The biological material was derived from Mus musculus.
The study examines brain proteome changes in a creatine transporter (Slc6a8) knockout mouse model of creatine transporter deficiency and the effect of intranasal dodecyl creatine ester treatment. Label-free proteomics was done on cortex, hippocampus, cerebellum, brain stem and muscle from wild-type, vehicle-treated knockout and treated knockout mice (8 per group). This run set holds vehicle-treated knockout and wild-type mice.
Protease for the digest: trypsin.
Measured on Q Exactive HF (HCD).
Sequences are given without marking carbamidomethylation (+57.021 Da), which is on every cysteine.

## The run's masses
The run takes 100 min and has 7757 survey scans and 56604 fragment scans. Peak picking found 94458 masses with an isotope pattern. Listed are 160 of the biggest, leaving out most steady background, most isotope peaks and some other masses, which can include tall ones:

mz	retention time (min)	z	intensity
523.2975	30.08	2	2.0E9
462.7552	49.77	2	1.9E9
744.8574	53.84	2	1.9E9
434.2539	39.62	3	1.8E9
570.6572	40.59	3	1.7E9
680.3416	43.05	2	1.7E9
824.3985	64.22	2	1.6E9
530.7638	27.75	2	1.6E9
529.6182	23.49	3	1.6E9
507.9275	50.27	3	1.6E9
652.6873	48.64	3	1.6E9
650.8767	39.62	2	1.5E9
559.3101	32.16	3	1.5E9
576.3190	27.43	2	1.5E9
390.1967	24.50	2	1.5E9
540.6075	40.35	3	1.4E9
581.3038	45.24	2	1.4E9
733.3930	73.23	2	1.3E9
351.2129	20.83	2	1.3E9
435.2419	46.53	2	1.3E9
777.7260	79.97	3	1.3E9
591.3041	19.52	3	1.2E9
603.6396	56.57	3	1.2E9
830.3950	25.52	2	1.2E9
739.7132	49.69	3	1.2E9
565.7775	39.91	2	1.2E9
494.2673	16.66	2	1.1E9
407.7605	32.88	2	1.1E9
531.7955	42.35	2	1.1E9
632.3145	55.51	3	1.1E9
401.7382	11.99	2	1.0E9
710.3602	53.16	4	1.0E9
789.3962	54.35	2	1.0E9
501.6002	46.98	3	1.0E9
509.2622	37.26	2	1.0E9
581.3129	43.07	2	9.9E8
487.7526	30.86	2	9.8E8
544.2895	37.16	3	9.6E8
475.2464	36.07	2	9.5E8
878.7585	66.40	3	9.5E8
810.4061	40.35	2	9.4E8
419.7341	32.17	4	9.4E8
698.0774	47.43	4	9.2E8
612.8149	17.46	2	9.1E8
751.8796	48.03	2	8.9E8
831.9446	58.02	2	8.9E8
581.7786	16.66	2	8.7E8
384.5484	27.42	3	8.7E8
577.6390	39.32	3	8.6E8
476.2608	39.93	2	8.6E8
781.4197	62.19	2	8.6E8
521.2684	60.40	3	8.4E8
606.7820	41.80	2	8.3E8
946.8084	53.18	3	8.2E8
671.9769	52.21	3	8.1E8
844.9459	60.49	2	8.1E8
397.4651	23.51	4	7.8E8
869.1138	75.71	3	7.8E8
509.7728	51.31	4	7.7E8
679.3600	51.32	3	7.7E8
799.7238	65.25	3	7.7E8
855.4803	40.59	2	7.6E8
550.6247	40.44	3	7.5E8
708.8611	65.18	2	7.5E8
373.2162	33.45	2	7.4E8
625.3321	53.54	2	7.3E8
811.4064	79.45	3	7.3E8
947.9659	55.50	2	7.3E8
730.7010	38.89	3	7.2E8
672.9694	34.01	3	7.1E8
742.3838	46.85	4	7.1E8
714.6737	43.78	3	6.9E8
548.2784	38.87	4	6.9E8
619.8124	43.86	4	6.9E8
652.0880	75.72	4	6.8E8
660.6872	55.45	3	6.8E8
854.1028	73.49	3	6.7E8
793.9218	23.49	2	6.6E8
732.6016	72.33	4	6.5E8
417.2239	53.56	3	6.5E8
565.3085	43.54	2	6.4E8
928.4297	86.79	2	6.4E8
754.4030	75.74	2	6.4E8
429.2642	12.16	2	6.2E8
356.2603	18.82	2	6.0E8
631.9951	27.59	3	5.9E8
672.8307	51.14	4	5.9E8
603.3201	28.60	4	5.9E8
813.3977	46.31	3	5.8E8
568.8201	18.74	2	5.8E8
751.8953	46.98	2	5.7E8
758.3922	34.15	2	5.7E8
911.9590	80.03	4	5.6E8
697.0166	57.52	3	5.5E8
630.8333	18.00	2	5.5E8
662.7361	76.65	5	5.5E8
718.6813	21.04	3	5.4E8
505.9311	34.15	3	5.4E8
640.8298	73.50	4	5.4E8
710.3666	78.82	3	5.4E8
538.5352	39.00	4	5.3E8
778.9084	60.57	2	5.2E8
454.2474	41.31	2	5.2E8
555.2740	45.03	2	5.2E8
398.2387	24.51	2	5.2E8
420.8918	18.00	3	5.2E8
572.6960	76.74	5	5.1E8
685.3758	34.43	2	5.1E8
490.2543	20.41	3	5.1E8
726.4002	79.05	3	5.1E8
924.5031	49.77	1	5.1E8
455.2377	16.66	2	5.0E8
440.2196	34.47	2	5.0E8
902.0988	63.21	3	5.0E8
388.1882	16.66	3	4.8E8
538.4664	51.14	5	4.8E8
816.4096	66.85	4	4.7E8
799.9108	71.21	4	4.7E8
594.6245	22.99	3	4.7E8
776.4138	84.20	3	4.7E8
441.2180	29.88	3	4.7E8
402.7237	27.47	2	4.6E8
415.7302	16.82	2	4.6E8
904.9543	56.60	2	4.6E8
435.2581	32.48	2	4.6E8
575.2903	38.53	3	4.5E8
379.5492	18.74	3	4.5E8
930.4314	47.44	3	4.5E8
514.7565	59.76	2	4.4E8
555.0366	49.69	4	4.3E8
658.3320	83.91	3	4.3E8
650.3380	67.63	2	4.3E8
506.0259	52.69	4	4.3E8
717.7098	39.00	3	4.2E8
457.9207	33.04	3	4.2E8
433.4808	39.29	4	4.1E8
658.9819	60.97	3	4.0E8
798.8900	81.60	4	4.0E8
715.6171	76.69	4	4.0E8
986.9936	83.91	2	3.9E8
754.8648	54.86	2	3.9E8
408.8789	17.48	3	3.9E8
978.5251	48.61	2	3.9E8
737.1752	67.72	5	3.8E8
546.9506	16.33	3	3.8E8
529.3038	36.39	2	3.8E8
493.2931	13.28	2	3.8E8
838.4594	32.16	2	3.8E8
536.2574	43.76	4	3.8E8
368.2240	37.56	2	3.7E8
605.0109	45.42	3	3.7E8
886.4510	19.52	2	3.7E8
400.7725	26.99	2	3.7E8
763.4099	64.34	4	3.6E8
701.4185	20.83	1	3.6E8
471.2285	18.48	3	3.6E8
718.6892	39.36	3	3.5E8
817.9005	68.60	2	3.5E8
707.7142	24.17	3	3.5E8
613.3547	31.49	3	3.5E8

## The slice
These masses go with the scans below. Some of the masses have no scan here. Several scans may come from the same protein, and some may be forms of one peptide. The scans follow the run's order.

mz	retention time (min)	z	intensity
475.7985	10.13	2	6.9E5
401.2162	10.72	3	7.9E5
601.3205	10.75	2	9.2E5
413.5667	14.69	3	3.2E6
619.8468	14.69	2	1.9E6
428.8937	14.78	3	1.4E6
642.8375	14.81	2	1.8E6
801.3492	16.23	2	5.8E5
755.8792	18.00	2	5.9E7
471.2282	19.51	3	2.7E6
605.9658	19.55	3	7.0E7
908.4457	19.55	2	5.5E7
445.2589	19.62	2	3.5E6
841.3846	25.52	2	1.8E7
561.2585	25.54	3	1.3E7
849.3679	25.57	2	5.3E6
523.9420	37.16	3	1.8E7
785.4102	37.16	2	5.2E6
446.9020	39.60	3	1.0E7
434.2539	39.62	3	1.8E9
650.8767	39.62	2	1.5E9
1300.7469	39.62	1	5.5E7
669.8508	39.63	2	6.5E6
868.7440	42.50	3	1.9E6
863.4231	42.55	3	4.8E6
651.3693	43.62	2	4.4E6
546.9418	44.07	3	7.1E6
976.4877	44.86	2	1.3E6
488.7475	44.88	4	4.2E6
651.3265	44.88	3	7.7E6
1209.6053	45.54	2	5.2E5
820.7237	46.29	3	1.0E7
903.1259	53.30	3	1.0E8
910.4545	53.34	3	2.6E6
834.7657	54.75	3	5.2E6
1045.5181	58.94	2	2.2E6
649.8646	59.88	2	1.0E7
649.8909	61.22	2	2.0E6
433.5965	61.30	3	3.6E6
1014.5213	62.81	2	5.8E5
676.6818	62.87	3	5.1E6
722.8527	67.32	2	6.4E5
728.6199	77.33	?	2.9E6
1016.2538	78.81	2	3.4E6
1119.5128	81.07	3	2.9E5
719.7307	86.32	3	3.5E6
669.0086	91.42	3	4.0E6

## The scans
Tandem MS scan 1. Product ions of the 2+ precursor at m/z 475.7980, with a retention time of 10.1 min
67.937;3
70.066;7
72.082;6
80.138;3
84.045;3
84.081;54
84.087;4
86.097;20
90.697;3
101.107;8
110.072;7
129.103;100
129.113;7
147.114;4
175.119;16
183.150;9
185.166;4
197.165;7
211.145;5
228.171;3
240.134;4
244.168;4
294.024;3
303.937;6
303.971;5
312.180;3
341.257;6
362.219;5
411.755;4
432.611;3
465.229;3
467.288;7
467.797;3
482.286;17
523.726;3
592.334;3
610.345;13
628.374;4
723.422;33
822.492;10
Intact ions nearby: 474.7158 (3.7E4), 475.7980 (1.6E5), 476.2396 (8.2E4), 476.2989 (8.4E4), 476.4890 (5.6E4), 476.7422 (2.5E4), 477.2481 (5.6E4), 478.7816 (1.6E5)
Fragment assignments: 175.119 y(1) +R; 312.180 y(2) +H; 482.286 y(4) +AV; 610.345 y(5) +Q; 723.422 y(6) +L; 362.219 y(6)++; 822.492 y(7) +V; 411.755 y(7)++; 228.171 b(2) +KV; 341.257 b(3) +L; 211.145 b(2)-NH3; 101.107 a(1); 467.288 p-NH3++; 72.082 immonium V; 84.045 immonium Q-NH3; 84.081 immonium K-NH3; 86.097 immonium L/I; 110.072 immonium H; 129.113 immonium R
Suggested sequence: KVLQAVHR, secure, 99%

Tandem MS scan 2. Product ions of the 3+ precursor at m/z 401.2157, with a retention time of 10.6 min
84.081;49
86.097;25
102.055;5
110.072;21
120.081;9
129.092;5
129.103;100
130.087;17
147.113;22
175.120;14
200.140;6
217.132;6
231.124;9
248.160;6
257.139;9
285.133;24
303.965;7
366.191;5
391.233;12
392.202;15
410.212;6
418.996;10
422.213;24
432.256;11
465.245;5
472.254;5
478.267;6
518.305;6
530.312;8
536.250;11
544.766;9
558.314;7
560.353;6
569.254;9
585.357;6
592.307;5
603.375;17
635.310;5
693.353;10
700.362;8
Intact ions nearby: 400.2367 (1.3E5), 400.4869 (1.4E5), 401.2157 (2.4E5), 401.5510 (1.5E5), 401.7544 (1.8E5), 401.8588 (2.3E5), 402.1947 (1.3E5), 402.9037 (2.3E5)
Fragment assignments: 147.113 y(1) +K; 391.233 y(3) +PF; 478.267 y(4) +S; 592.307 y(5) +N; 693.353 y(6) +T; 465.245 y(8)++ +HV; 410.212 b(4); 129.103 y(1)-H2O; 130.087 y(1)-NH3; 231.124 y(4)-NH3++; 392.202 b(4)-H2O; 84.081 immonium K-NH3; 110.072 immonium H; 120.081 immonium F
Suggested sequence: SGKHVTNSPFK, secure, 99%

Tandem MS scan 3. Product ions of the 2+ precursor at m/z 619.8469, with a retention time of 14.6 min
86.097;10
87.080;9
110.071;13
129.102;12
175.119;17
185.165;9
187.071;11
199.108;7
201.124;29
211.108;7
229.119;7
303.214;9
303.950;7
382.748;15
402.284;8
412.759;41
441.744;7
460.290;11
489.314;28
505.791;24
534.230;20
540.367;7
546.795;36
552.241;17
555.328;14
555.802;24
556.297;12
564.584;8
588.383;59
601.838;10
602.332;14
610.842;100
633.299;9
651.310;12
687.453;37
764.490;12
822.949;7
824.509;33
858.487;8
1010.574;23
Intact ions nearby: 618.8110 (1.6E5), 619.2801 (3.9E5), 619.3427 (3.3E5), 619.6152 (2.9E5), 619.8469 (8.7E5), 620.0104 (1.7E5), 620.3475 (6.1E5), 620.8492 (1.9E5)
Fragment assignments: 303.214 y(2) +RK; 402.284 y(3) +V; 489.314 y(4) +S; 588.383 y(5) +V; 687.453 y(6) +V; 824.509 y(7) +H; 412.759 y(7)++; 1010.574 y(9) +GE; 505.791 y(9)++; 555.328 y(10)++ +V; 229.119 b(2) +EV; 552.241 b(5) +GEH; 651.310 b(6) +V; 546.795 b(10)++; 129.102 y(1)-H2O; 211.108 b(2)-H2O; 534.230 b(5)-H2O; 633.299 b(6)-H2O; 201.124 a(2); 610.842 p-H2O++; 187.071 internal GE; 110.071 immonium H
Suggested sequence: EVGEHVVSVRK, secure, 99%

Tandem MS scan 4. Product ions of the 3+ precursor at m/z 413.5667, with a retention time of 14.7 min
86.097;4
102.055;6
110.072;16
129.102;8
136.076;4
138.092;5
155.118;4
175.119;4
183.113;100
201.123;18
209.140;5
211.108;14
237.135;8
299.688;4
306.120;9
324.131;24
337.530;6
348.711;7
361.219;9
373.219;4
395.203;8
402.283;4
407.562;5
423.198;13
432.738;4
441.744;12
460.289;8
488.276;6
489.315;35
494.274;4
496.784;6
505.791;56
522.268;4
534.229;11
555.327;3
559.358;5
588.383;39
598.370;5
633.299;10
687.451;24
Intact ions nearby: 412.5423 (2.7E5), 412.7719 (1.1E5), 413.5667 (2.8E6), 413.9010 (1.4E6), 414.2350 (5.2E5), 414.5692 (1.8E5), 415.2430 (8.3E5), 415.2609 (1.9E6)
Same neutral mass as scan 3, in a different charge state and at about the same time. The peaks in common include scan 3's y(3), y(4), y(5), y(6), y(9)++ and y(10)++.
Fragment assignments: 402.283 y(3) +VRK; 489.315 y(4) +S; 588.383 y(5) +V; 687.451 y(6) +V; 505.791 y(9)++ +GEH; 337.530 y(9)+++; 555.327 y(10)++ +V; 129.102 y(1)-H2O; 496.784 y(9)-H2O++; 211.108 b(2)-H2O; 534.229 b(5)-H2O; 633.299 b(6)-H2O; 102.055 a(1); 201.123 a(2); 407.562 p-H2O+++; 209.140 internal HV-CO; 237.135 internal HV; 306.120 internal GEH-H2O; 324.131 internal GEH; 423.198 internal VGEH; 110.072 immonium H
Suggested sequence: EVGEHVVSVRK, secure, 99%

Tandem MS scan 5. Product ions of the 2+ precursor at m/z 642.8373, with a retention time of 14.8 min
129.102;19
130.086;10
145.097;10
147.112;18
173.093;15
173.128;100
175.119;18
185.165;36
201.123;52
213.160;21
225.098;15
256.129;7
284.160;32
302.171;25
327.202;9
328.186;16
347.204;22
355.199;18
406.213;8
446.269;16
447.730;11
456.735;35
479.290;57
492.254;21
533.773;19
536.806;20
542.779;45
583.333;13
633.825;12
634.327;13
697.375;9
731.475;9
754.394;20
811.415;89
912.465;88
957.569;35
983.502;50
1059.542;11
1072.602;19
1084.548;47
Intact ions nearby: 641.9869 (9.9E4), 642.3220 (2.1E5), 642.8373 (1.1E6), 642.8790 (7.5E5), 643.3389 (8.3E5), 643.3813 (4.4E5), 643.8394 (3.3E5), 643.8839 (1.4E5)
Fragment assignments: 175.119 y(1) +R; 347.204 y(3) +TA; 446.269 y(4) +V; 583.333 y(5) +H; 697.375 y(6) +N; 754.394 y(7) +G; 811.415 y(8) +G; 406.213 y(8)++; 912.465 y(9) +T; 456.735 y(9)++; 983.502 y(10) +A; 492.254 y(10)++; 1084.548 y(11) +T; 542.779 y(11)++; 201.123 b(2) +SL; 302.171 b(3) +T; 447.730 y(9)-H2O++; 533.773 y(11)-H2O++; 284.160 b(3)-H2O; 355.199 b(4)-H2O; 173.128 a(2); 633.825 p-H2O++; 634.327 p-NH3++; 145.097 internal TA-CO; 173.093 internal TA
Suggested sequence: SLTATGGNHVTAR, secure, 99%
Apparently also in the isolation window: VLDPEGKGTIKK [z=2] - 147.112 y(1); 213.160 b(2); 328.186 b(3); 731.475 y(7); 957.569 y(9); 1072.602 y(10)

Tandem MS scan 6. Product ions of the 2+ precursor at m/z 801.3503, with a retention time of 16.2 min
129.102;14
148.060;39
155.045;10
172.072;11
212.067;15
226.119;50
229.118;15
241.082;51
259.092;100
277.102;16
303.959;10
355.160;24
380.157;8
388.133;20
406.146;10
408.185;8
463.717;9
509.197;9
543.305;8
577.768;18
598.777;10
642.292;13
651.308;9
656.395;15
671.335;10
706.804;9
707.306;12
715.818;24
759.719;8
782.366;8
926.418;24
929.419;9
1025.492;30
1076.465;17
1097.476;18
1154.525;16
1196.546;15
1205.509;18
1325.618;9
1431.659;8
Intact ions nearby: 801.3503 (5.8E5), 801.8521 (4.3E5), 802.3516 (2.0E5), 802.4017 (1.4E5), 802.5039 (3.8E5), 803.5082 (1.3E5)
Fragment assignments: 148.060 y(1) +E; 277.102 y(2) +E; 406.146 y(3) +E; 1076.465 y(9); 1205.509 y(10) +E; 715.818 y(12)++ +PQ; 172.072 b(2) +GN; 1097.476 b(10); 1196.546 b(11) +V; 598.777 b(11)++; 1325.618 b(12) +E; 259.092 y(2)-H2O; 388.133 y(3)-H2O; 706.804 y(12)-H2O++; 707.306 y(12)-NH3++; 155.045 b(2)-NH3; 380.157 b(4)-NH3; 509.197 b(5)-NH3; 226.119 internal PQ; 229.118 internal EV; 355.160 internal PQE
Suggested sequence: GNPQEGKQEEVEEE, secure, 99%

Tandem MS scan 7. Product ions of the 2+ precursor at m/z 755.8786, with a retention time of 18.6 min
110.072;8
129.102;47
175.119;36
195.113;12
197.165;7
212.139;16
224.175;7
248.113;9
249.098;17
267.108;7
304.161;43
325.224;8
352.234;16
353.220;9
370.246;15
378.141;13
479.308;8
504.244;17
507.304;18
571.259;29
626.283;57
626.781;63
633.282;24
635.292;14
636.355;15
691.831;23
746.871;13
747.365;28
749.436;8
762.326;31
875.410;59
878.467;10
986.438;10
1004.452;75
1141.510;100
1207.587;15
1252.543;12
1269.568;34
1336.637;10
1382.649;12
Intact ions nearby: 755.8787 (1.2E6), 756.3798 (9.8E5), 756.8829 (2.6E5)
Fragment assignments: 175.119 y(1) +R; 304.161 y(2) +E; 504.244 y(4) +AE; 633.282 y(5) +E; 762.326 y(6) +E; 875.410 y(7) +L; 1004.452 y(8) +E; 1141.510 y(9) +H; 571.259 y(9)++; 1269.568 y(10) +Q; 635.292 y(10)++; 1382.649 y(11) +I; 691.831 y(11)++; 370.246 b(3) +KIQ; 507.304 b(4) +H; 749.436 b(6) +EL; 878.467 b(7) +E; 1207.587 b(10) +EAE; 1336.637 b(11) +E; 986.438 y(8)-H2O; 1252.543 y(10)-NH3; 626.283 y(10)-H2O++; 626.781 y(10)-NH3++; 224.175 b(2)-H2O; 352.234 b(3)-H2O; 353.220 b(3)-NH3; 479.308 a(4); 746.871 p-H2O++; 747.365 p-NH3++; 249.098 internal HE-H2O; 267.108 internal HE; 110.072 immonium H
Suggested sequence: KIQHELEEAEER, uncertain, 50% or KLQHELEEAEER, uncertain, 50%
Mass alone cannot separate the I and L versions.

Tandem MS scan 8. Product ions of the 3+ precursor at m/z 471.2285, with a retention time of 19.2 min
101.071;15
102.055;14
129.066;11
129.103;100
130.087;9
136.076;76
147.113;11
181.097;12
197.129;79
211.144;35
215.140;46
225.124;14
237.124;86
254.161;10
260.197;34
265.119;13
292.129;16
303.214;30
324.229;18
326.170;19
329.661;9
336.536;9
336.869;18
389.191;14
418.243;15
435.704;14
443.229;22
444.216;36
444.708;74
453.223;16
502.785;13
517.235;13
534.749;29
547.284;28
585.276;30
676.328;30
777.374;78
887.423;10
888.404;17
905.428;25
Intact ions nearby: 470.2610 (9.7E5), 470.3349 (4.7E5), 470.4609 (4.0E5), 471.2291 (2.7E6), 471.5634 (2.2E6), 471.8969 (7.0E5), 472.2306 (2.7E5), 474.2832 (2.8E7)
Fragment assignments: 147.113 y(1) +K; 303.214 y(2) +R; 418.243 y(3) +D; 547.284 y(4) +E; 676.328 y(5) +E; 777.374 y(6) +T; 389.191 y(6)++; 905.428 y(7) +Q; 453.223 y(7)++; 534.749 y(8)++ +Y; 585.276 y(9)++ +T; 129.103 y(1)-H2O; 130.087 y(1)-NH3; 329.661 y(5)-H2O++; 887.423 y(7)-H2O; 888.404 y(7)-NH3; 444.216 y(7)-H2O++; 444.708 y(7)-NH3++; 225.124 b(2)-H2O; 326.170 b(3)-H2O; 102.055 a(1); 215.140 a(2); 237.124 internal TY-CO; 265.119 internal TY; 292.129 internal YQ; 101.071 immonium Q; 136.076 immonium Y
Suggested sequence: ELTYQTEEDRK, secure, 99%

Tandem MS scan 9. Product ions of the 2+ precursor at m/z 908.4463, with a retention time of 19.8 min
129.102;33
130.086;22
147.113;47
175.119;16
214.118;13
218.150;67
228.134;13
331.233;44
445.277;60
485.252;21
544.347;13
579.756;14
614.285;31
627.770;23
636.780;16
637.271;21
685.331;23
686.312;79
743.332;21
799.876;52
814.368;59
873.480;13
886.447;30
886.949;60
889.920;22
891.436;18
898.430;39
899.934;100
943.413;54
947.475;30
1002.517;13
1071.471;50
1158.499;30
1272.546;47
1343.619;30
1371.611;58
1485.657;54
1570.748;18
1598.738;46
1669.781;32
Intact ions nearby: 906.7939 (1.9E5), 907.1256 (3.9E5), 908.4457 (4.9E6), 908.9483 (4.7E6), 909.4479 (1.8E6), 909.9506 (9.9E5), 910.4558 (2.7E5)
Fragment assignments: 147.113 y(1) +K; 218.150 y(2) +A; 331.233 y(3) +L; 445.277 y(4) +N; 544.347 y(5) +V; 873.480 y(8) +QSN; 1002.517 y(9) +E; 485.252 b(4); 614.285 b(5) +E; 685.331 b(6) +A; 814.368 b(7) +E; 943.413 b(8) +E; 1071.471 b(9) +Q; 1158.499 b(10) +S; 579.756 b(10)++; 1272.546 b(11) +N; 636.780 b(11)++; 1371.611 b(12) +V; 686.312 b(12)++; 1485.657 b(13) +N; 743.332 b(13)++; 1598.738 b(14) +L; 799.876 b(14)++; 1669.781 b(15) +A; 129.102 y(1)-H2O; 130.086 y(1)-NH3; 627.770 b(11)-H2O++; 1343.619 a(12); 1570.748 a(14); 899.934 p-NH3++; 214.118 internal NV; 228.134 internal NL
Suggested sequence: RQAEEAEEQSNVNLAK, secure, 99%

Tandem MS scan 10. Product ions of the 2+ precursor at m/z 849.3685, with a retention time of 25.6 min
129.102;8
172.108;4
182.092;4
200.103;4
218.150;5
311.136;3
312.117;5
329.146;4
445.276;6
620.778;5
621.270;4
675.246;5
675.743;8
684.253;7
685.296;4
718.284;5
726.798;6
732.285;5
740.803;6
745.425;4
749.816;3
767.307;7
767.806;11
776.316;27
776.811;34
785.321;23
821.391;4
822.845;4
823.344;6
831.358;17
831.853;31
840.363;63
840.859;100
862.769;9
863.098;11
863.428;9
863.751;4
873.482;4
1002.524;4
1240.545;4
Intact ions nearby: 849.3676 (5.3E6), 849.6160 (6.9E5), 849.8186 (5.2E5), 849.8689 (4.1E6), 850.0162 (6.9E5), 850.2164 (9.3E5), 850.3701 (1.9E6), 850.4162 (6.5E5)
Fragment assignments: no ion series assigned
Suggested sequence: unidentified

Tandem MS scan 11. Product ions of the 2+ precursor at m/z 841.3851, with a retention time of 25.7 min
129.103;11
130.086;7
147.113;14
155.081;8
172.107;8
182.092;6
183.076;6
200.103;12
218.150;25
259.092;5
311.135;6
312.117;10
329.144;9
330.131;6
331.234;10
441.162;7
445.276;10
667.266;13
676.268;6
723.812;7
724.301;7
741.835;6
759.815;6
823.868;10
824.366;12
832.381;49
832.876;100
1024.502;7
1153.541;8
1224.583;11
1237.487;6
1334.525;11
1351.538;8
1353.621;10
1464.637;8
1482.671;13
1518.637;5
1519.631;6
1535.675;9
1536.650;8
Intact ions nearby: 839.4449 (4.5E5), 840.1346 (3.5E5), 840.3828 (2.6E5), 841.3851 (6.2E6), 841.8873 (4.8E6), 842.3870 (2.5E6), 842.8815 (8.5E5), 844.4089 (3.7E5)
Against scan 9, the neutral mass is about 134.12 Da lighter. Shared peaks include that scan's y(1), y(2), y(3) and y(4). Moved by the same mass: that scan's b(12) to 1237.487 (b(11) here), b(13) to 1351.538 (b(12) here), b(14) to 1464.637 (b(13) here), b(15) to 1535.675 (b(14) here).
Fragment assignments: 147.113 y(1) +K; 218.150 y(2) +A; 331.234 y(3) +L; 445.276 y(4) +N; 1024.502 y(9); 1153.541 y(10) +E; 1224.583 y(11) +A; 1353.621 y(12) +E; 1482.671 y(13) +E; 741.835 y(13)++; 200.103 b(2) +QA; 329.144 b(3) +E; 1237.487 b(11); 1351.538 b(12) +N; 1464.637 b(13) +L; 1535.675 b(14) +A; 129.103 y(1)-H2O; 130.086 y(1)-NH3; 182.092 b(2)-H2O; 183.076 b(2)-NH3; 311.135 b(3)-H2O; 312.117 b(3)-NH3; 441.162 b(4)-NH3; 1334.525 b(12)-NH3; 1518.637 b(14)-NH3; 172.107 a(2); 832.381 p-H2O++; 832.876 p-NH3++; 259.092 internal EE; 330.131 internal AEE; 1519.631 b(14)-NH3 13C
Suggested sequence: QAEEAEEQSNVNLAK and a sodium ion in place of a proton (+21.982 Da), position not fixed by the fragments, probable, 90%

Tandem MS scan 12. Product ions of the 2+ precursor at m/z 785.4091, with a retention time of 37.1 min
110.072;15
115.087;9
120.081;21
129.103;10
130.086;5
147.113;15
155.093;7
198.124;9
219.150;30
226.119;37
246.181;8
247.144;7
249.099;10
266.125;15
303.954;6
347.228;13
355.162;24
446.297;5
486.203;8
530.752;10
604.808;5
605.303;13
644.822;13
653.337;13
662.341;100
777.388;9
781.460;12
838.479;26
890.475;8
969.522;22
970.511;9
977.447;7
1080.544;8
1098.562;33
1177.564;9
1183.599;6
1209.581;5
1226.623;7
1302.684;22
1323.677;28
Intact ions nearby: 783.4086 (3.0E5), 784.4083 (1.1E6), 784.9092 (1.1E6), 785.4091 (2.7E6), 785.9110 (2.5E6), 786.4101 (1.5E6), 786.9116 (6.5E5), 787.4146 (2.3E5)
Fragment assignments: 147.113 y(1) +K; 246.181 y(2) +V; 347.228 y(3) +T; 446.297 y(4) +V; 781.460 y(7) +PHT; 838.479 y(8) +G; 969.522 y(9) +M; 1098.562 y(10) +E; 1226.623 y(11) +Q; 1323.677 y(12) +P; 662.341 y(12)++; 247.144 b(2) +FV; 129.103 y(1)-H2O; 130.086 y(1)-NH3; 1080.544 y(10)-H2O; 604.808 y(11)-H2O++; 605.303 y(11)-NH3++; 653.337 y(12)-H2O++; 219.150 a(2); 198.124 internal PQ-CO; 226.119 internal PQ; 355.162 internal PQE; 486.203 internal PQEM; 110.072 immonium H; 120.081 immonium F
Suggested sequence: FVPQEMGPHTVTVK, secure, 99%

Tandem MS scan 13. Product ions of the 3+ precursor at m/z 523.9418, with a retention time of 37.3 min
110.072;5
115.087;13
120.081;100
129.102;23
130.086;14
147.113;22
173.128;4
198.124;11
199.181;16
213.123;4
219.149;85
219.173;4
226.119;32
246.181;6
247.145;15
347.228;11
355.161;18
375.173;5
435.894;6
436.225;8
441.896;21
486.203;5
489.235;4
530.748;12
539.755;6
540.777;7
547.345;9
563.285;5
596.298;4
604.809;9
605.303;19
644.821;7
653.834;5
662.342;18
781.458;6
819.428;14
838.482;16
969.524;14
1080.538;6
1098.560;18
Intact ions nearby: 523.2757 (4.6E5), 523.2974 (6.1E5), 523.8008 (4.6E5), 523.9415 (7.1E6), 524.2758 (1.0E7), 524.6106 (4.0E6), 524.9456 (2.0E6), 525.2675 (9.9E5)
The same neutral mass as scan 12, in a different charge state and at about the same time. Shared peaks include that scan's y(1), y(2), y(3), y(7), y(8), y(9), y(10) and y(12)++.
Fragment assignments: 147.113 y(1) +K; 246.181 y(2) +V; 347.228 y(3) +T; 547.345 y(5) +TV; 781.458 y(7) +PH; 838.482 y(8) +G; 969.524 y(9) +M; 1098.560 y(10) +E; 662.342 y(12)++ +PQ; 441.896 y(12)+++; 247.145 b(2) +FV; 129.102 y(1)-H2O; 130.086 y(1)-NH3; 1080.538 y(10)-H2O; 540.777 y(10)-H2O++; 604.809 y(11)-H2O++; 605.303 y(11)-NH3++; 653.834 y(12)-NH3++; 219.149 a(2); 198.124 internal PQ-CO; 226.119 internal PQ; 355.161 internal PQE; 486.203 internal PQEM; 110.072 immonium H; 120.081 immonium F
Suggested sequence: FVPQEMGPHTVTVK, secure, 99%

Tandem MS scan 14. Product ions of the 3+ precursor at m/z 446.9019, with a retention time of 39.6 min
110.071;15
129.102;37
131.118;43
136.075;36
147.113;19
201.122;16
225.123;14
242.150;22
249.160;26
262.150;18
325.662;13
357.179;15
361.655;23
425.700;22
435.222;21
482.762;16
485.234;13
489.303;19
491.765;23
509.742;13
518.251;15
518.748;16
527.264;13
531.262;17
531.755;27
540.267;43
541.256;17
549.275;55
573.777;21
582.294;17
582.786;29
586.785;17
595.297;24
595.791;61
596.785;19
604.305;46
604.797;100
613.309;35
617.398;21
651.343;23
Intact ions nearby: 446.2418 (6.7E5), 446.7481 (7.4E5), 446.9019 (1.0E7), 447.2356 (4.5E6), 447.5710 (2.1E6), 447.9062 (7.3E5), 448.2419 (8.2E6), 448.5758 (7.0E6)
Fragment assignments: 147.113 y(1) +K; 489.303 y(4) +LQT; 617.398 y(5) +K; 435.222 y(7)++ +VD[Cation:Ca]; 491.765 y(8)++ +L; 549.275 y(9)++ +D; 613.309 y(10)++ +Q; 242.150 b(2) +LQ; 357.179 b(3) +D; 425.700 b(7)++; 129.102 y(1)-H2O; 482.762 y(8)-H2O++; 604.305 y(10)-H2O++; 604.797 y(10)-NH3++; 225.123 b(2)-NH3
Suggested sequence: LQDLVDKLQTK with a calcium ion in place of two protons (+37.947 Da) (unlocalised), probable, 90%

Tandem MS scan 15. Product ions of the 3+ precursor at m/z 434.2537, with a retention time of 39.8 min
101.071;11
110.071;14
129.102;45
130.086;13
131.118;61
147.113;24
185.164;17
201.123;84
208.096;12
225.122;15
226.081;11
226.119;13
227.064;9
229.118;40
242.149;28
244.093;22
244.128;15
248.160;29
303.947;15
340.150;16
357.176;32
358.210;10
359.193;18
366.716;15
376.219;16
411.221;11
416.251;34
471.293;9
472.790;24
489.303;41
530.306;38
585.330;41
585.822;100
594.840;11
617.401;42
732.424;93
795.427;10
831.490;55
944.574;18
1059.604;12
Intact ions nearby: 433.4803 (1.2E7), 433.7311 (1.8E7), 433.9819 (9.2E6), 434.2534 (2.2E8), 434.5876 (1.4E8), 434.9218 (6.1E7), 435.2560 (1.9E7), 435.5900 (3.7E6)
Compared with scan 14, this peptide measures about 37.94 Da lighter. Recurring here: scan 14's b(2), b(3), y(1), y(4) and y(5). Moved by the same mass, divided by the ion's charge: scan 14's y(7)++ to 416.251, y(8)++ to 472.790, y(9)++ to 530.306.
Fragment assignments: 147.113 y(1) +K; 248.160 y(2) +T; 376.219 y(3) +Q; 489.303 y(4) +L; 617.401 y(5) +K; 732.424 y(6) +D; 366.716 y(6)++; 831.490 y(7) +V; 416.251 y(7)++; 944.574 y(8) +L; 472.790 y(8)++; 1059.604 y(9) +D; 530.306 y(9)++; 242.149 b(2) +LQ; 357.176 b(3) +D; 129.102 y(1)-H2O; 130.086 y(1)-NH3; 358.210 y(3)-H2O; 359.193 y(3)-NH3; 471.293 y(4)-H2O; 585.330 y(10)-H2O++; 585.822 y(10)-NH3++; 225.122 b(2)-NH3; 340.150 b(3)-NH3; 795.427 b(7)-NH3; 201.123 internal DL-CO; 229.118 internal DL; 244.093 internal QD; 244.128 internal DK; 101.071 immonium Q
Suggested sequence: LQDLVDKLQTK, secure, 99%

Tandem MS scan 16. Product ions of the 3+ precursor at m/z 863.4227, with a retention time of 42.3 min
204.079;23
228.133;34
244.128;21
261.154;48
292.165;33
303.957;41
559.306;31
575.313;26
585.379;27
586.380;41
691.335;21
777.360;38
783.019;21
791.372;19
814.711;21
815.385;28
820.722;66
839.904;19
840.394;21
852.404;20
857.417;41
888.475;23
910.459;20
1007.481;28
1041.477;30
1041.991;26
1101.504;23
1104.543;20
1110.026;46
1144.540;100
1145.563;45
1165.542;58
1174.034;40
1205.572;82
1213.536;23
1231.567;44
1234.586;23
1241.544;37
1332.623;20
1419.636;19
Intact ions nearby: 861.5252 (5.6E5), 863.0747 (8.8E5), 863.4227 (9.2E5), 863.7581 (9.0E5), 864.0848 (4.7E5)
Fragment assignments: no ion series assigned
Suggested sequence: no reliable match

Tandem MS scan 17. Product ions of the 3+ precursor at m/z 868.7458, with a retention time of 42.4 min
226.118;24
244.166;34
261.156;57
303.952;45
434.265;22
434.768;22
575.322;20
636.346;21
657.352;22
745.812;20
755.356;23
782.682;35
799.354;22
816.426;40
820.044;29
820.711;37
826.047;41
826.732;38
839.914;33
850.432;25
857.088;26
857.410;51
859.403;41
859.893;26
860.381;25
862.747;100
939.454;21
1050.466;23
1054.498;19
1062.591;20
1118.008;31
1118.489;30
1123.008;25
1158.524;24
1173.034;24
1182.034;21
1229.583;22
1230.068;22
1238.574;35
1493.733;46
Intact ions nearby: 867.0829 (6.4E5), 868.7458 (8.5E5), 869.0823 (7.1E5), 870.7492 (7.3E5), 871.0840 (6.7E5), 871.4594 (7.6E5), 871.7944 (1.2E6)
Fragment assignments: 261.156 y(2) +NK; 575.322 y(5) +SQV; 799.354 y(14)++; 1118.008 y(19)++; 1182.034 y(20)++ +Q; 1238.574 y(21)++ +I; 826.047 y(21)+++; 636.346 b(5); 1123.008 b(19)++; 1229.583 b(21)++ +VN; 1173.034 y(20)-H2O++; 1230.068 y(21)-NH3++; 1050.466 b(18)-NH3++; 862.747 p-H2O+++
Suggested sequence: KIQHELEEAEERADIAESQVNK with a calcium ion in place of two protons (+37.947 Da) (unlocalised), outside chance, 20% or KLQHELEEAEERADIAESQVNK + a calcium ion in place of two protons (+37.947 Da) (site open), outside chance, 20%
Mass alone cannot separate the I and L versions.

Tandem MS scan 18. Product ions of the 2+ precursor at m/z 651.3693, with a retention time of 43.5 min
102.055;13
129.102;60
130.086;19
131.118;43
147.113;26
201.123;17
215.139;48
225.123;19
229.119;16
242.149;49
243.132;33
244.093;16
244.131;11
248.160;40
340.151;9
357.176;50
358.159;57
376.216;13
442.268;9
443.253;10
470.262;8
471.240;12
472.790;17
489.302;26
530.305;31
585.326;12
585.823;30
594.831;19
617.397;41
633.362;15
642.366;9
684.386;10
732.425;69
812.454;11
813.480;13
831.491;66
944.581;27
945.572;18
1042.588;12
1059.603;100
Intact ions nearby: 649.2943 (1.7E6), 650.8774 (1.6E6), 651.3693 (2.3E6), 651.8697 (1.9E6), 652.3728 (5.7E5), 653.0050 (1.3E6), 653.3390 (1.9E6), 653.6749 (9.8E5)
Fragment assignments: 147.113 y(1) +K; 248.160 y(2) +T; 376.216 y(3) +Q; 489.302 y(4) +L; 617.397 y(5) +K; 732.425 y(6) +D; 831.491 y(7) +V; 944.581 y(8) +L; 472.790 y(8)++; 1059.603 y(9) +D; 530.305 y(9)++; 242.149 b(2) +LQ; 357.176 b(3) +D; 470.262 b(4) +L; 812.454 b(7) +VDK; 129.102 y(1)-H2O; 130.086 y(1)-NH3; 813.480 y(7)-H2O; 585.326 y(10)-H2O++; 585.823 y(10)-NH3++; 225.123 b(2)-NH3; 340.151 b(3)-NH3; 442.268 a(4); 642.366 p-NH3++; 201.123 internal DL-CO; 229.119 internal DL; 244.093 internal QD; 244.131 internal DK
Suggested sequence: LQDLVDKLQTK picked at isotope +1, uncertain, 50% or LQ[Deamidated]DLVDKLQTK, uncertain, 40%
A deamidated peptide is hard to tell from a heavier isotope of the unmodified one.

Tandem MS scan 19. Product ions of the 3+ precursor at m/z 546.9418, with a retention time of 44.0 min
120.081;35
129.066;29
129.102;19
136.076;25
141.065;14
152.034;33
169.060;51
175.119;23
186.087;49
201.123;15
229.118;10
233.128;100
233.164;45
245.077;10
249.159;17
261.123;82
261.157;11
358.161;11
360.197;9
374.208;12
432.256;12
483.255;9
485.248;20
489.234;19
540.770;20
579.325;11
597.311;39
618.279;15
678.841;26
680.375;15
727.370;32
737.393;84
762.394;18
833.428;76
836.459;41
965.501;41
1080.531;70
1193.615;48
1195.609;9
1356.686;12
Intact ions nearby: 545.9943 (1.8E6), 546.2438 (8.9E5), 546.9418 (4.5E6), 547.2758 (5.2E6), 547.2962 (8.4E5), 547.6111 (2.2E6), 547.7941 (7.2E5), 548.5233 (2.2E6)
Fragment assignments: 175.119 y(1) +R; 432.256 y(3) +KE; 579.325 y(4) +F; 680.375 y(5) +T; 737.393 y(6) +G; 836.459 y(7) +V; 965.501 y(8) +E; 483.255 y(8)++; 1080.531 y(9) +D; 540.770 y(9)++; 1193.615 y(10) +I; 597.311 y(10)++; 1356.686 y(11) +Y; 678.841 y(11)++; 727.370 y(12)++ +P; 485.248 y(12)+++; 186.087 b(2) +GQ; 360.197 y(6)-H2O++; 169.060 b(2)-NH3; 201.123 internal ID-CO; 229.118 internal ID; 233.128 internal PY-CO; 245.077 internal DE; 261.123 internal PY; 358.161 internal IDE; 374.208 internal PYI; 489.234 internal PYID; 618.279 internal PYIDE; 120.081 immonium F; 136.076 immonium Y
Suggested sequence: GQPYIDEVGTFKER, secure, 99%

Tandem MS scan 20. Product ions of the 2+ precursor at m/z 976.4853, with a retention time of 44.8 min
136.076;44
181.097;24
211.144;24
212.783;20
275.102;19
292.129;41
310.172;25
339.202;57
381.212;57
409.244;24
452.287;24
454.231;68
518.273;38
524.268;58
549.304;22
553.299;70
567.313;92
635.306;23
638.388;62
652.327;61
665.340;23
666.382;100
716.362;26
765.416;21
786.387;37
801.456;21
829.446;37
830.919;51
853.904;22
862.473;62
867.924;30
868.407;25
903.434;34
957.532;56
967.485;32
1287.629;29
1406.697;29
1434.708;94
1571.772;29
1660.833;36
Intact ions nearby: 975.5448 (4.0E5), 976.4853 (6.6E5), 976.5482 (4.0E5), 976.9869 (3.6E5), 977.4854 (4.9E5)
Fragment assignments: 381.212 y(3) +YAK; 518.273 y(4) +H; 665.340 y(5) +F; 1660.833 y(15); 830.919 y(15)++; 292.129 b(2) +YQ; 1287.629 b(12); 1434.708 b(13) +F; 1571.772 b(14) +H; 786.387 b(14)++; 867.924 b(15)++ +Y; 903.434 b(16)++ +A; 275.102 b(2)-NH3; 635.306 b(12)-H2O++; 1406.697 a(13); 967.485 p-H2O++; 136.076 immonium Y
Suggested sequence: YQPEGGRDAISIFHYAK, probable, 90%

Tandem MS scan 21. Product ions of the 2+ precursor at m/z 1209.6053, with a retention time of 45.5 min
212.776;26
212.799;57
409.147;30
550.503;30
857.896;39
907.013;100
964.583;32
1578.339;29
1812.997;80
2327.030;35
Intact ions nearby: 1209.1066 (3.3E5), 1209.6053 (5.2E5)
Fragment assignments: no ion series assigned
Suggested sequence: no reliable match

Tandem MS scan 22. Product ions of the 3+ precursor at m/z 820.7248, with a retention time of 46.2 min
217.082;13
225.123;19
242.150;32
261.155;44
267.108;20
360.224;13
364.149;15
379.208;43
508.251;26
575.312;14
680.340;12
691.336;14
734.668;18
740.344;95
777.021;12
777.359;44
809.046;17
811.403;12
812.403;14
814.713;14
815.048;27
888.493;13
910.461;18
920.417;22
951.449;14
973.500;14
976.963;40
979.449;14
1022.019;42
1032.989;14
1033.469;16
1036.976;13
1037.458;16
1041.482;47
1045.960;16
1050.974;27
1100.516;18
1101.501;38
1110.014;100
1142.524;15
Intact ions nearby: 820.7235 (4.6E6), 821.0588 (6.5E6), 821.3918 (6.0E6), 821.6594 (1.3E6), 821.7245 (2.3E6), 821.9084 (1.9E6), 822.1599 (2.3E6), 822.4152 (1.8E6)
Fragment assignments: 261.155 y(2) +NK; 360.224 y(3) +V; 575.312 y(5) +SQ; 691.336 y(12)++; 920.417 y(16)++; 976.963 y(17)++ +L; 1041.482 y(18)++ +E; 1110.014 y(19)++ +H; 740.344 y(19)+++; 242.150 b(2) +IQ; 379.208 b(3) +H; 508.251 b(4) +E; 1050.974 b(18)++; 1100.516 b(19)++ +V; 1101.501 y(19)-NH3++; 225.123 b(2)-NH3; 814.713 p-H2O+++; 815.048 p-NH3+++; 217.082 internal ES; 267.108 internal HE
Suggested sequence: IQHELEEAEERADIAESQVNK with a sodium ion in place of a proton (+21.982 Da) (unlocalised), outside chance, 20% or LQHELEEAEERADIAESQVNK plus a sodium ion in place of a proton (+21.982 Da), site not determined, outside chance, 20%
Mass alone cannot separate the I and L versions.

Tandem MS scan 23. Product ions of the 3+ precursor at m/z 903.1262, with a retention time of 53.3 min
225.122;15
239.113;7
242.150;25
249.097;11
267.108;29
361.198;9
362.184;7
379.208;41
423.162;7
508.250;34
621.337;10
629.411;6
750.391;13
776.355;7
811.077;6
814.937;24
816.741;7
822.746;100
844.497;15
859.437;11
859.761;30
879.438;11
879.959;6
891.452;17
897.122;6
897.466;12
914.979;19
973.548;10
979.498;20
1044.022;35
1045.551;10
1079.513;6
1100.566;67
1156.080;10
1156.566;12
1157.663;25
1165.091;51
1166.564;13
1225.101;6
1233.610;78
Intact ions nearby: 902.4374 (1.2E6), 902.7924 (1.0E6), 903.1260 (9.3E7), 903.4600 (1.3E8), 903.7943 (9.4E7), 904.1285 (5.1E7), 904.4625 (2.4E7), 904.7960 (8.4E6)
Fragment assignments: 629.411 y(5); 844.497 y(7) +SQ; 973.548 y(8) +E; 1157.663 y(10) +IA; 814.937 y(14)++; 914.979 y(16)++ +AE; 979.498 y(17)++ +E; 1044.022 y(18)++ +E; 1100.566 y(19)++ +L; 1165.091 y(20)++ +E; 1233.610 y(21)++ +H; 822.746 y(21)+++; 242.150 b(2) +IQ; 379.208 b(3) +H; 508.250 b(4) +E; 621.337 b(5) +L; 750.391 b(6) +E; 1079.513 b(9) +EAE; 1156.080 y(20)-H2O++; 1156.566 y(20)-NH3++; 1225.101 y(21)-NH3++; 225.122 b(2)-NH3; 361.198 b(3)-H2O; 362.184 b(3)-NH3; 897.122 p-H2O+++; 897.466 p-NH3+++; 239.113 internal HE-CO; 249.097 internal HE-H2O; 267.108 internal HE
Suggested sequence: IQHELEEAEERADIAESQVNKLR, uncertain, 50% or LQHELEEAEERADIAESQVNKLR, uncertain, 50%
Mass alone cannot separate the I and L versions.

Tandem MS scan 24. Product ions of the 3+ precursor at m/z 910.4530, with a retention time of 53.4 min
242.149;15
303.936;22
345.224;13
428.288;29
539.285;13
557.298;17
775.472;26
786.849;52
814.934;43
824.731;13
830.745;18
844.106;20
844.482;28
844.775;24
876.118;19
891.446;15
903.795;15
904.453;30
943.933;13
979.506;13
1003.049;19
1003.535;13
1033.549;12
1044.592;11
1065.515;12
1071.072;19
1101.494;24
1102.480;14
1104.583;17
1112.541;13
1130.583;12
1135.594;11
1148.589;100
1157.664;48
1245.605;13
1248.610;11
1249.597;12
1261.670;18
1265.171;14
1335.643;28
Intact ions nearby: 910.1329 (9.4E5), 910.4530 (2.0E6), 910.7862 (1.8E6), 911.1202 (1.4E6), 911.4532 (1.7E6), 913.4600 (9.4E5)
Fragment assignments: 1044.592 y(9); 1157.664 y(10) +I; 814.934 y(14)++; 979.506 y(17)++ +EAE; 242.149 b(2) +IQ; 1101.494 b(9); 786.849 b(13)++; 904.453 p-H2O+++
Suggested sequence: IQHELEEAEERADIAESQVNKLR, carrying a sodium ion in place of a proton (+21.982 Da) at an undetermined site, outside chance, 20% or LQHELEEAEERADIAESQVNKLR plus a sodium ion in place of a proton (+21.982 Da), site not determined, outside chance, 20%
Mass alone cannot separate the I and L versions.

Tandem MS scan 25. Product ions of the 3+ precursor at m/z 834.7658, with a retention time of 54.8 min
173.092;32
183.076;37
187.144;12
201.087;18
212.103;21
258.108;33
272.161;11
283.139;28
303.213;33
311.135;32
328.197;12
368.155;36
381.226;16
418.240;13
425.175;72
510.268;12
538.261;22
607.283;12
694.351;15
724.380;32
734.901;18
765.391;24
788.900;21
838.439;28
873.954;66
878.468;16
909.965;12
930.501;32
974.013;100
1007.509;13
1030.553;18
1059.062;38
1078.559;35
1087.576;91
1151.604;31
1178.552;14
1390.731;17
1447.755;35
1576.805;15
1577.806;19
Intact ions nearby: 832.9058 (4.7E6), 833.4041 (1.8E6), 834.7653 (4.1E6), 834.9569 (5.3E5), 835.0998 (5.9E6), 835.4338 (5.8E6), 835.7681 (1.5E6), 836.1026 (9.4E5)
Fragment assignments: 303.213 y(2) +RK; 418.240 y(3) +D; 694.351 y(5) +FE; 765.391 y(6) +A; 878.468 y(7) +I; 1007.509 y(8) +E; 1078.559 y(9) +A; 1390.731 y(12) +PSK; 1447.755 y(13) +G; 724.380 y(13)++; 1576.805 y(14) +E; 788.900 y(14)++; 838.439 y(15)++ +V; 873.954 y(16)++ +A; 930.501 y(17)++ +I; 974.013 y(18)++ +S; 1030.553 y(19)++ +L; 1059.062 y(20)++ +G; 1087.576 y(21)++ +G; 1151.604 y(23)++ +GA; 201.087 b(2) +EA; 258.108 b(3) +G; 183.076 b(2)-H2O; 311.135 b(4)-H2O; 368.155 b(5)-H2O; 425.175 b(6)-H2O; 538.261 b(7)-H2O; 173.092 a(2); 272.161 internal SIA; 1577.806 y(14) 13C
Suggested sequence: EAGAGGLSIAVEGPSKAEIAFEDRK, secure, 99%

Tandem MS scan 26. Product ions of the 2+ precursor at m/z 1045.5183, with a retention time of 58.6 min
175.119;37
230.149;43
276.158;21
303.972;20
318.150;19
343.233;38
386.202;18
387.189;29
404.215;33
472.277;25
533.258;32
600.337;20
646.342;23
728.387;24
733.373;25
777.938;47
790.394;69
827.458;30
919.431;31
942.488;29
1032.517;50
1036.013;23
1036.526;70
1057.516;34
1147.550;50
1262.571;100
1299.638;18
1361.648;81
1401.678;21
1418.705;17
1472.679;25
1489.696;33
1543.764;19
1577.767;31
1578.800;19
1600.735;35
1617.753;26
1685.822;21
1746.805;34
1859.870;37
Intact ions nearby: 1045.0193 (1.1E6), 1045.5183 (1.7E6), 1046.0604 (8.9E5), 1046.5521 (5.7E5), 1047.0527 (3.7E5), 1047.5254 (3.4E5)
Fragment assignments: no ion series assigned
Suggested sequence: no confident match
Seems to contain ions of: TKLEQQVDDLEGSLEQEK [z=2] - 230.149 b(2); 343.233 b(3); 404.215 y(3); 472.277 b(4); 533.258 y(4); 600.337 b(5); 646.342 y(5); 733.373 y(6); 790.394 y(7); 827.458 b(7); 919.431 y(8); 942.488 b(8); 1032.517 y(9); 1057.516 b(9); 1147.550 y(10); 1262.571 y(11); 1299.638 b(11); 1361.648 y(12); 1489.696 y(13); 1617.753 y(14); 1685.822 b(15); 1746.805 y(15)

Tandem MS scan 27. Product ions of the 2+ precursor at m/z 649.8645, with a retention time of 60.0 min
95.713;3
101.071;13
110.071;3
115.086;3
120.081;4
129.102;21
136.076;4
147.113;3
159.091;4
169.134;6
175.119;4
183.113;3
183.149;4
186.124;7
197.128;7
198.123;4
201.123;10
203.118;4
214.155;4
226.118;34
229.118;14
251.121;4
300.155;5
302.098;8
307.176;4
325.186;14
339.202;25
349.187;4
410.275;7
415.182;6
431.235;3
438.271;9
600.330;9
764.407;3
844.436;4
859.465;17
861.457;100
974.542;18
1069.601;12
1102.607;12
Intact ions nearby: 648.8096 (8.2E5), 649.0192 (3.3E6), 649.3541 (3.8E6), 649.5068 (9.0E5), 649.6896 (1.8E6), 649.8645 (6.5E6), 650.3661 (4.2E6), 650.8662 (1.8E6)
Fragment assignments: 175.119 y(1) +R; 764.407 y(6); 861.457 y(7) +P; 431.235 y(7)++; 974.542 y(8) +L; 1102.607 y(9) +Q; 600.330 y(10)++ +P; 197.128 b(2) +VP; 325.186 b(3) +Q; 438.271 b(4) +L; 844.436 y(7)-NH3; 307.176 b(3)-H2O; 169.134 a(2); 410.275 a(4); 198.123 internal PQ-CO; 226.118 internal PQ; 339.202 internal PQL; 101.071 immonium Q; 120.081 immonium F
Suggested sequence: VPQLPITNFNR, secure, 99%
Apparently also in the isolation window: IDADIYGKPIPTTQWVK [z=3] - 147.113 y(1); 229.118 b(2); 300.155 b(3); 415.182 b(4); 859.465 y(7); 1069.601 y(9)

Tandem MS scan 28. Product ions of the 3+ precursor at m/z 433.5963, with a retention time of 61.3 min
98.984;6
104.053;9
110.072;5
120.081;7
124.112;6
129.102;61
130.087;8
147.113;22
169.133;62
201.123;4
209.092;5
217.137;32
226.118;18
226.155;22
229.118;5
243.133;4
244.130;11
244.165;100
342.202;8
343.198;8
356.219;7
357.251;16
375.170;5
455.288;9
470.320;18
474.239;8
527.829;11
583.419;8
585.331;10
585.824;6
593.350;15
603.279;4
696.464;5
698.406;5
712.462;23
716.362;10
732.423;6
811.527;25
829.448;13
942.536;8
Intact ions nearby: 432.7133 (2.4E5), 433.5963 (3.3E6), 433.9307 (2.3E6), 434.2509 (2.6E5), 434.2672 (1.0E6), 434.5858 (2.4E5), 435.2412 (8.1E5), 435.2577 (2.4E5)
Fragment assignments: 147.113 y(1) +K; 244.165 y(2) +P; 357.251 y(3) +L; 583.419 y(5) +LL; 712.462 y(6) +E; 811.527 y(7) +V; 470.320 y(8)++ +K; 527.829 y(9)++ +D; 593.350 y(10)++ +M; 716.362 b(6); 829.448 b(7) +L; 942.536 b(8) +L; 129.102 y(1)-H2O; 130.087 y(1)-NH3; 226.155 y(2)-H2O; 217.137 a(2); 201.123 internal VE-CO; 229.118 internal VE; 243.133 internal EL; 244.130 internal DK; 342.202 internal VEL; 343.198 internal DKV; 356.219 internal ELL; 375.170 internal MDK; 455.288 internal VELL; 474.239 internal MDKV; 104.053 immonium M
Suggested sequence: LMDKVELLLPK, secure, 99%

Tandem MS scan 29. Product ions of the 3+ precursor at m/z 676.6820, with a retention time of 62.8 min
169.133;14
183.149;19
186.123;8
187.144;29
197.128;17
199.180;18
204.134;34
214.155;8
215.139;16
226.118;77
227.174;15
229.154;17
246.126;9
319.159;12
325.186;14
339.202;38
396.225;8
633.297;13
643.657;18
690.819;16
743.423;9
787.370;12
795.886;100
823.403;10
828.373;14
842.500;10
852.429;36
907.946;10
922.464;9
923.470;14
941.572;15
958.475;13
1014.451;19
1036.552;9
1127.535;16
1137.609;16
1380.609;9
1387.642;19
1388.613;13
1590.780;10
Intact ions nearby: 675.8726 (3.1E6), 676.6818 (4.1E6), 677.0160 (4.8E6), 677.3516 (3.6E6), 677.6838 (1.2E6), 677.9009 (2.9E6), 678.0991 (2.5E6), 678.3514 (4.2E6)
Relative to scan 27, this peptide measures about 729.31 Da heavier. Recurring here: scan 27's b(2) and b(3). Shifted by that mass, divided by the ion's charge: that scan's y(7) to 1590.780 (y(13) here), y(7)++ to 795.886 (y(13)++ here).
Fragment assignments: 204.134 y(2) +GK; 319.159 y(3) +D; 633.297 y(5) +WQ; 690.819 y(11)++; 1590.780 y(13) +PI; 795.886 y(13)++; 852.429 y(14)++ +L; 643.657 y(16)+++ +PQ; 197.128 b(2) +VP; 325.186 b(3) +Q; 186.123 y(2)-H2O; 787.370 y(13)-NH3++; 907.946 y(15)-NH3++; 169.133 a(2); 339.202 internal PQL
Suggested sequence: VPQLPITNFNRDWQDGK, probable, 90%

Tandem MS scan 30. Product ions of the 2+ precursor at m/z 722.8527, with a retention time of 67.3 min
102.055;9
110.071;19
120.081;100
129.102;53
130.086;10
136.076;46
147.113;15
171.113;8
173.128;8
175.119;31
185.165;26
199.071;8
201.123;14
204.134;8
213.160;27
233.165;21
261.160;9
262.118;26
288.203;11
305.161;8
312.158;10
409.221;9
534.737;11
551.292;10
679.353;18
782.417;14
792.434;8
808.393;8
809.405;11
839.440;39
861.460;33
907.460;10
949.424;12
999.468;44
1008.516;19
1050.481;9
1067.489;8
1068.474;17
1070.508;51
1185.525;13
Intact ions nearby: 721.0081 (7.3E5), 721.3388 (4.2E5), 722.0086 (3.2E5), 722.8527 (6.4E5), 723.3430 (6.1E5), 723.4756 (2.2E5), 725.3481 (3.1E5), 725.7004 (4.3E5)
Fragment assignments: 175.119 y(1) +R; 409.221 y(3) +AY; 782.417 y(6) +PLY; 839.440 y(7) +G; 999.468 y(8) +C; 1070.508 y(9) +A; 262.118 b(3) +GGF; 233.165 internal FL-CO; 261.160 internal FL; 120.081 immonium F; 136.076 immonium Y
Suggested sequence: GGFLACGPLYAYR, secure, 99%

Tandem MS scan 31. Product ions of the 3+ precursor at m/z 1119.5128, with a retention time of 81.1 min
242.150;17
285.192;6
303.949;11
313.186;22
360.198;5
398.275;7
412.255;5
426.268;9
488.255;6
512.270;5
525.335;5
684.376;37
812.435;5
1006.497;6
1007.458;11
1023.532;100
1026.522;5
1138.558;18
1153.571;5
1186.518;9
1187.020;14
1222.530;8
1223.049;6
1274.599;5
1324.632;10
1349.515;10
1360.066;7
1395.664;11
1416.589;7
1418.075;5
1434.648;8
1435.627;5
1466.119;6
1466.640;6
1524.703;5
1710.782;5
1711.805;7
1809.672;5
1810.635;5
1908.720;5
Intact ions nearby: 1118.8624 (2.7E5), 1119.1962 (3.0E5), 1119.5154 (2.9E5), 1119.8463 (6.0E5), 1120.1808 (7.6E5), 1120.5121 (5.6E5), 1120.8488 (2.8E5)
Fragment assignments: no ion series assigned
Suggested sequence: unassigned

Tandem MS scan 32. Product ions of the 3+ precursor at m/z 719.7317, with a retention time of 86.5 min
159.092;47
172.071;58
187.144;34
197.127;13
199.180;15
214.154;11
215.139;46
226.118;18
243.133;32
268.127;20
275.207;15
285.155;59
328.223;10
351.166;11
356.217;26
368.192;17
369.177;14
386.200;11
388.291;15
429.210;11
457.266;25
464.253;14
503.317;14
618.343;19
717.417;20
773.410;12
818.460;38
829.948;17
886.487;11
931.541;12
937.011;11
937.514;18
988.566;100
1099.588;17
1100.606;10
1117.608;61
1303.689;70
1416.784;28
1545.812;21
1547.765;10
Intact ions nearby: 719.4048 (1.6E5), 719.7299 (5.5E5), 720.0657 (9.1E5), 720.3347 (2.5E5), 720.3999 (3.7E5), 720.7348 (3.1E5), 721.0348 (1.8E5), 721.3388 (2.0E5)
Fragment assignments: 275.207 y(2) +KK; 388.291 y(3) +I; 503.317 y(4) +D; 618.343 y(5) +D; 717.417 y(6) +V; 818.460 y(7) +T; 931.541 y(8) +L; 988.566 y(9) +G; 1117.608 y(10) +E; 1303.689 y(11) +W; 1545.812 y(13) +EL; 773.410 y(13)++; 829.948 y(14)++ +I; 886.487 y(15)++ +L; 937.011 y(16)++ +T; 172.071 b(2) +NG; 285.155 b(3) +L; 386.200 b(4) +T; 457.266 y(8)-H2O++; 1099.588 y(10)-H2O; 268.127 b(3)-NH3; 368.192 b(4)-H2O; 369.177 b(4)-NH3; 187.144 internal LT-CO; 197.127 internal LT-H2O; 215.139 internal LT; 243.133 internal IE; 328.223 internal LTL; 356.217 internal LIE; 429.210 internal ELW; 159.092 immonium W; 937.514 y(16)++ 13C
Suggested sequence: NGLTLIELWEGLTVDDIKK, secure, 99%

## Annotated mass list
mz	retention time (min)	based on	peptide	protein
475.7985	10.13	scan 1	KVLQAVHR	Rtn2
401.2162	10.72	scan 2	SGKHVTNSPFK	Flnc
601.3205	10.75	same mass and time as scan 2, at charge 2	SGKHVTNSPFK	Flnc
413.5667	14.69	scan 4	EVGEHVVSVRK	Flnc
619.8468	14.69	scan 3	EVGEHVVSVRK	Flnc
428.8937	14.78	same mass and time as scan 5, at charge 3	SLTATGGNHVTAR	Flnc
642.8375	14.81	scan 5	SLTATGGNHVTAR	Flnc
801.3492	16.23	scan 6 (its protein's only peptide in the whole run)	GNPQEGKQEEVEEE	Slc44a2 (rests on one peptide)
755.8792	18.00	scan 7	KIQHELEEAEER (I or L uncertain)	Myh4 (or a close relative)
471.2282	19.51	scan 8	ELTYQTEEDRK	Myh4 (or a close relative)
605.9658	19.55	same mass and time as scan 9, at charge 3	RQAEEAEEQSNVNLAK	Myh4 (or a close relative)
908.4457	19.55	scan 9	RQAEEAEEQSNVNLAK	Myh4 (or a close relative)
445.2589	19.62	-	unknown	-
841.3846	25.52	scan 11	QAEEAEEQSNVNLAK with a sodium ion in place of a proton (+21.982 Da) (unlocalised)	Myh4 (or a close relative)
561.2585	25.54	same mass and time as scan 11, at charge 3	QAEEAEEQSNVNLAK with a sodium ion in place of a proton (+21.982 Da); the site is not settled	Myh4 (or a close relative)
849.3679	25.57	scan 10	unknown	-
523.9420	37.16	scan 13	FVPQEMGPHTVTVK	Flnc
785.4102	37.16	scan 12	FVPQEMGPHTVTVK	Flnc
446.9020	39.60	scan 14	LQDLVDKLQTK with a calcium ion in place of two protons (+37.947 Da); the site is not settled	Myh4
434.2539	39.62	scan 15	LQDLVDKLQTK	Myh4
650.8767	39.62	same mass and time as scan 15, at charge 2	LQDLVDKLQTK	Myh4
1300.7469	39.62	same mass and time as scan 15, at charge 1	LQDLVDKLQTK	Myh4
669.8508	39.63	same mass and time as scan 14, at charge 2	LQDLVDKLQTK, carrying a calcium ion in place of two protons (+37.947 Da) at an undetermined site	Myh4
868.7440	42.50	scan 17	KIQHELEEAEERADIAESQVNK and a calcium ion in place of two protons (+37.947 Da), position not fixed by the fragments (only a guess)	Myh4 (or a close relative), if the peptide is right
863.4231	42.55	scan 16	unknown	-
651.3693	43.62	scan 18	LQDLVDKLQTK picked at isotope +1 (uncertain)	Myh4
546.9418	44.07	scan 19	GQPYIDEVGTFKER	a variant or close relative of Mpz
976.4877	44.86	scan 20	YQPEGGRDAISIFHYAK	Mpz
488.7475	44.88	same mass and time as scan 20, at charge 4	YQPEGGRDAISIFHYAK	Mpz
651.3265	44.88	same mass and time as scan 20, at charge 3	YQPEGGRDAISIFHYAK	Mpz
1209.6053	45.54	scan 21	unknown	-
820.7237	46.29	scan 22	IQHELEEAEERADIAESQVNK + a sodium ion in place of a proton (+21.982 Da) (site open) (only a guess)	Myh4 (or a close relative), if the peptide is right
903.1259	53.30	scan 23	IQHELEEAEERADIAESQVNKLR (I or L uncertain)	Myh4 (or a close relative)
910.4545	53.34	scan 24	IQHELEEAEERADIAESQVNKLR, carrying a sodium ion in place of a proton (+21.982 Da) at an undetermined site (only a guess)	Myh4 (or a close relative), if the peptide is right
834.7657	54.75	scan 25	EAGAGGLSIAVEGPSKAEIAFEDRK	Flnc
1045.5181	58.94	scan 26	unknown	-
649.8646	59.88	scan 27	VPQLPITNFNR	Flnc
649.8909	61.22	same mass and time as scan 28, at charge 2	LMDKVELLLPK	Mpc2
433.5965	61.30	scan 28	LMDKVELLLPK	Mpc2
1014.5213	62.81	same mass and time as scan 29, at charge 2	VPQLPITNFNRDWQDGK	Flnc
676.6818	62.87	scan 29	VPQLPITNFNRDWQDGK	Flnc
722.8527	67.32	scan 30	GGFLACGPLYAYR	Itga1
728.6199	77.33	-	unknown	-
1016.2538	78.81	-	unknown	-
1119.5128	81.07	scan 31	unknown	-
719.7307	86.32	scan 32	NGLTLIELWEGLTVDDIKK	Oxct1
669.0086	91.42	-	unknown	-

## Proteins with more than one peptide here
- Scans 2, 3, 4, 5, 12, 13, 25, 27 and 29: 7 peptides of Filamin-C (Flnc, Q8VHX6). These scans cover residues 174-190, 1280-1292, 2010-2031, 2279-2292 and 2342-2366 of its 2726 residues.
- Scans 7, 8, 9, 11, 14, 15, 18 and 23: 6 peptides of Myosin-4 (Myh4, Q5SX39). These scans cover residues 1853-1863, 1868-1878, 1884-1899 and 1902-1925 of its 1939 residues. 5 of the peptides could also come from a close relative. Scans 17, 22 and 24 may belong here too.
- Scans 19 and 20: 2 peptides of Myelin protein P0 (Mpz, P27573) or of its close relatives.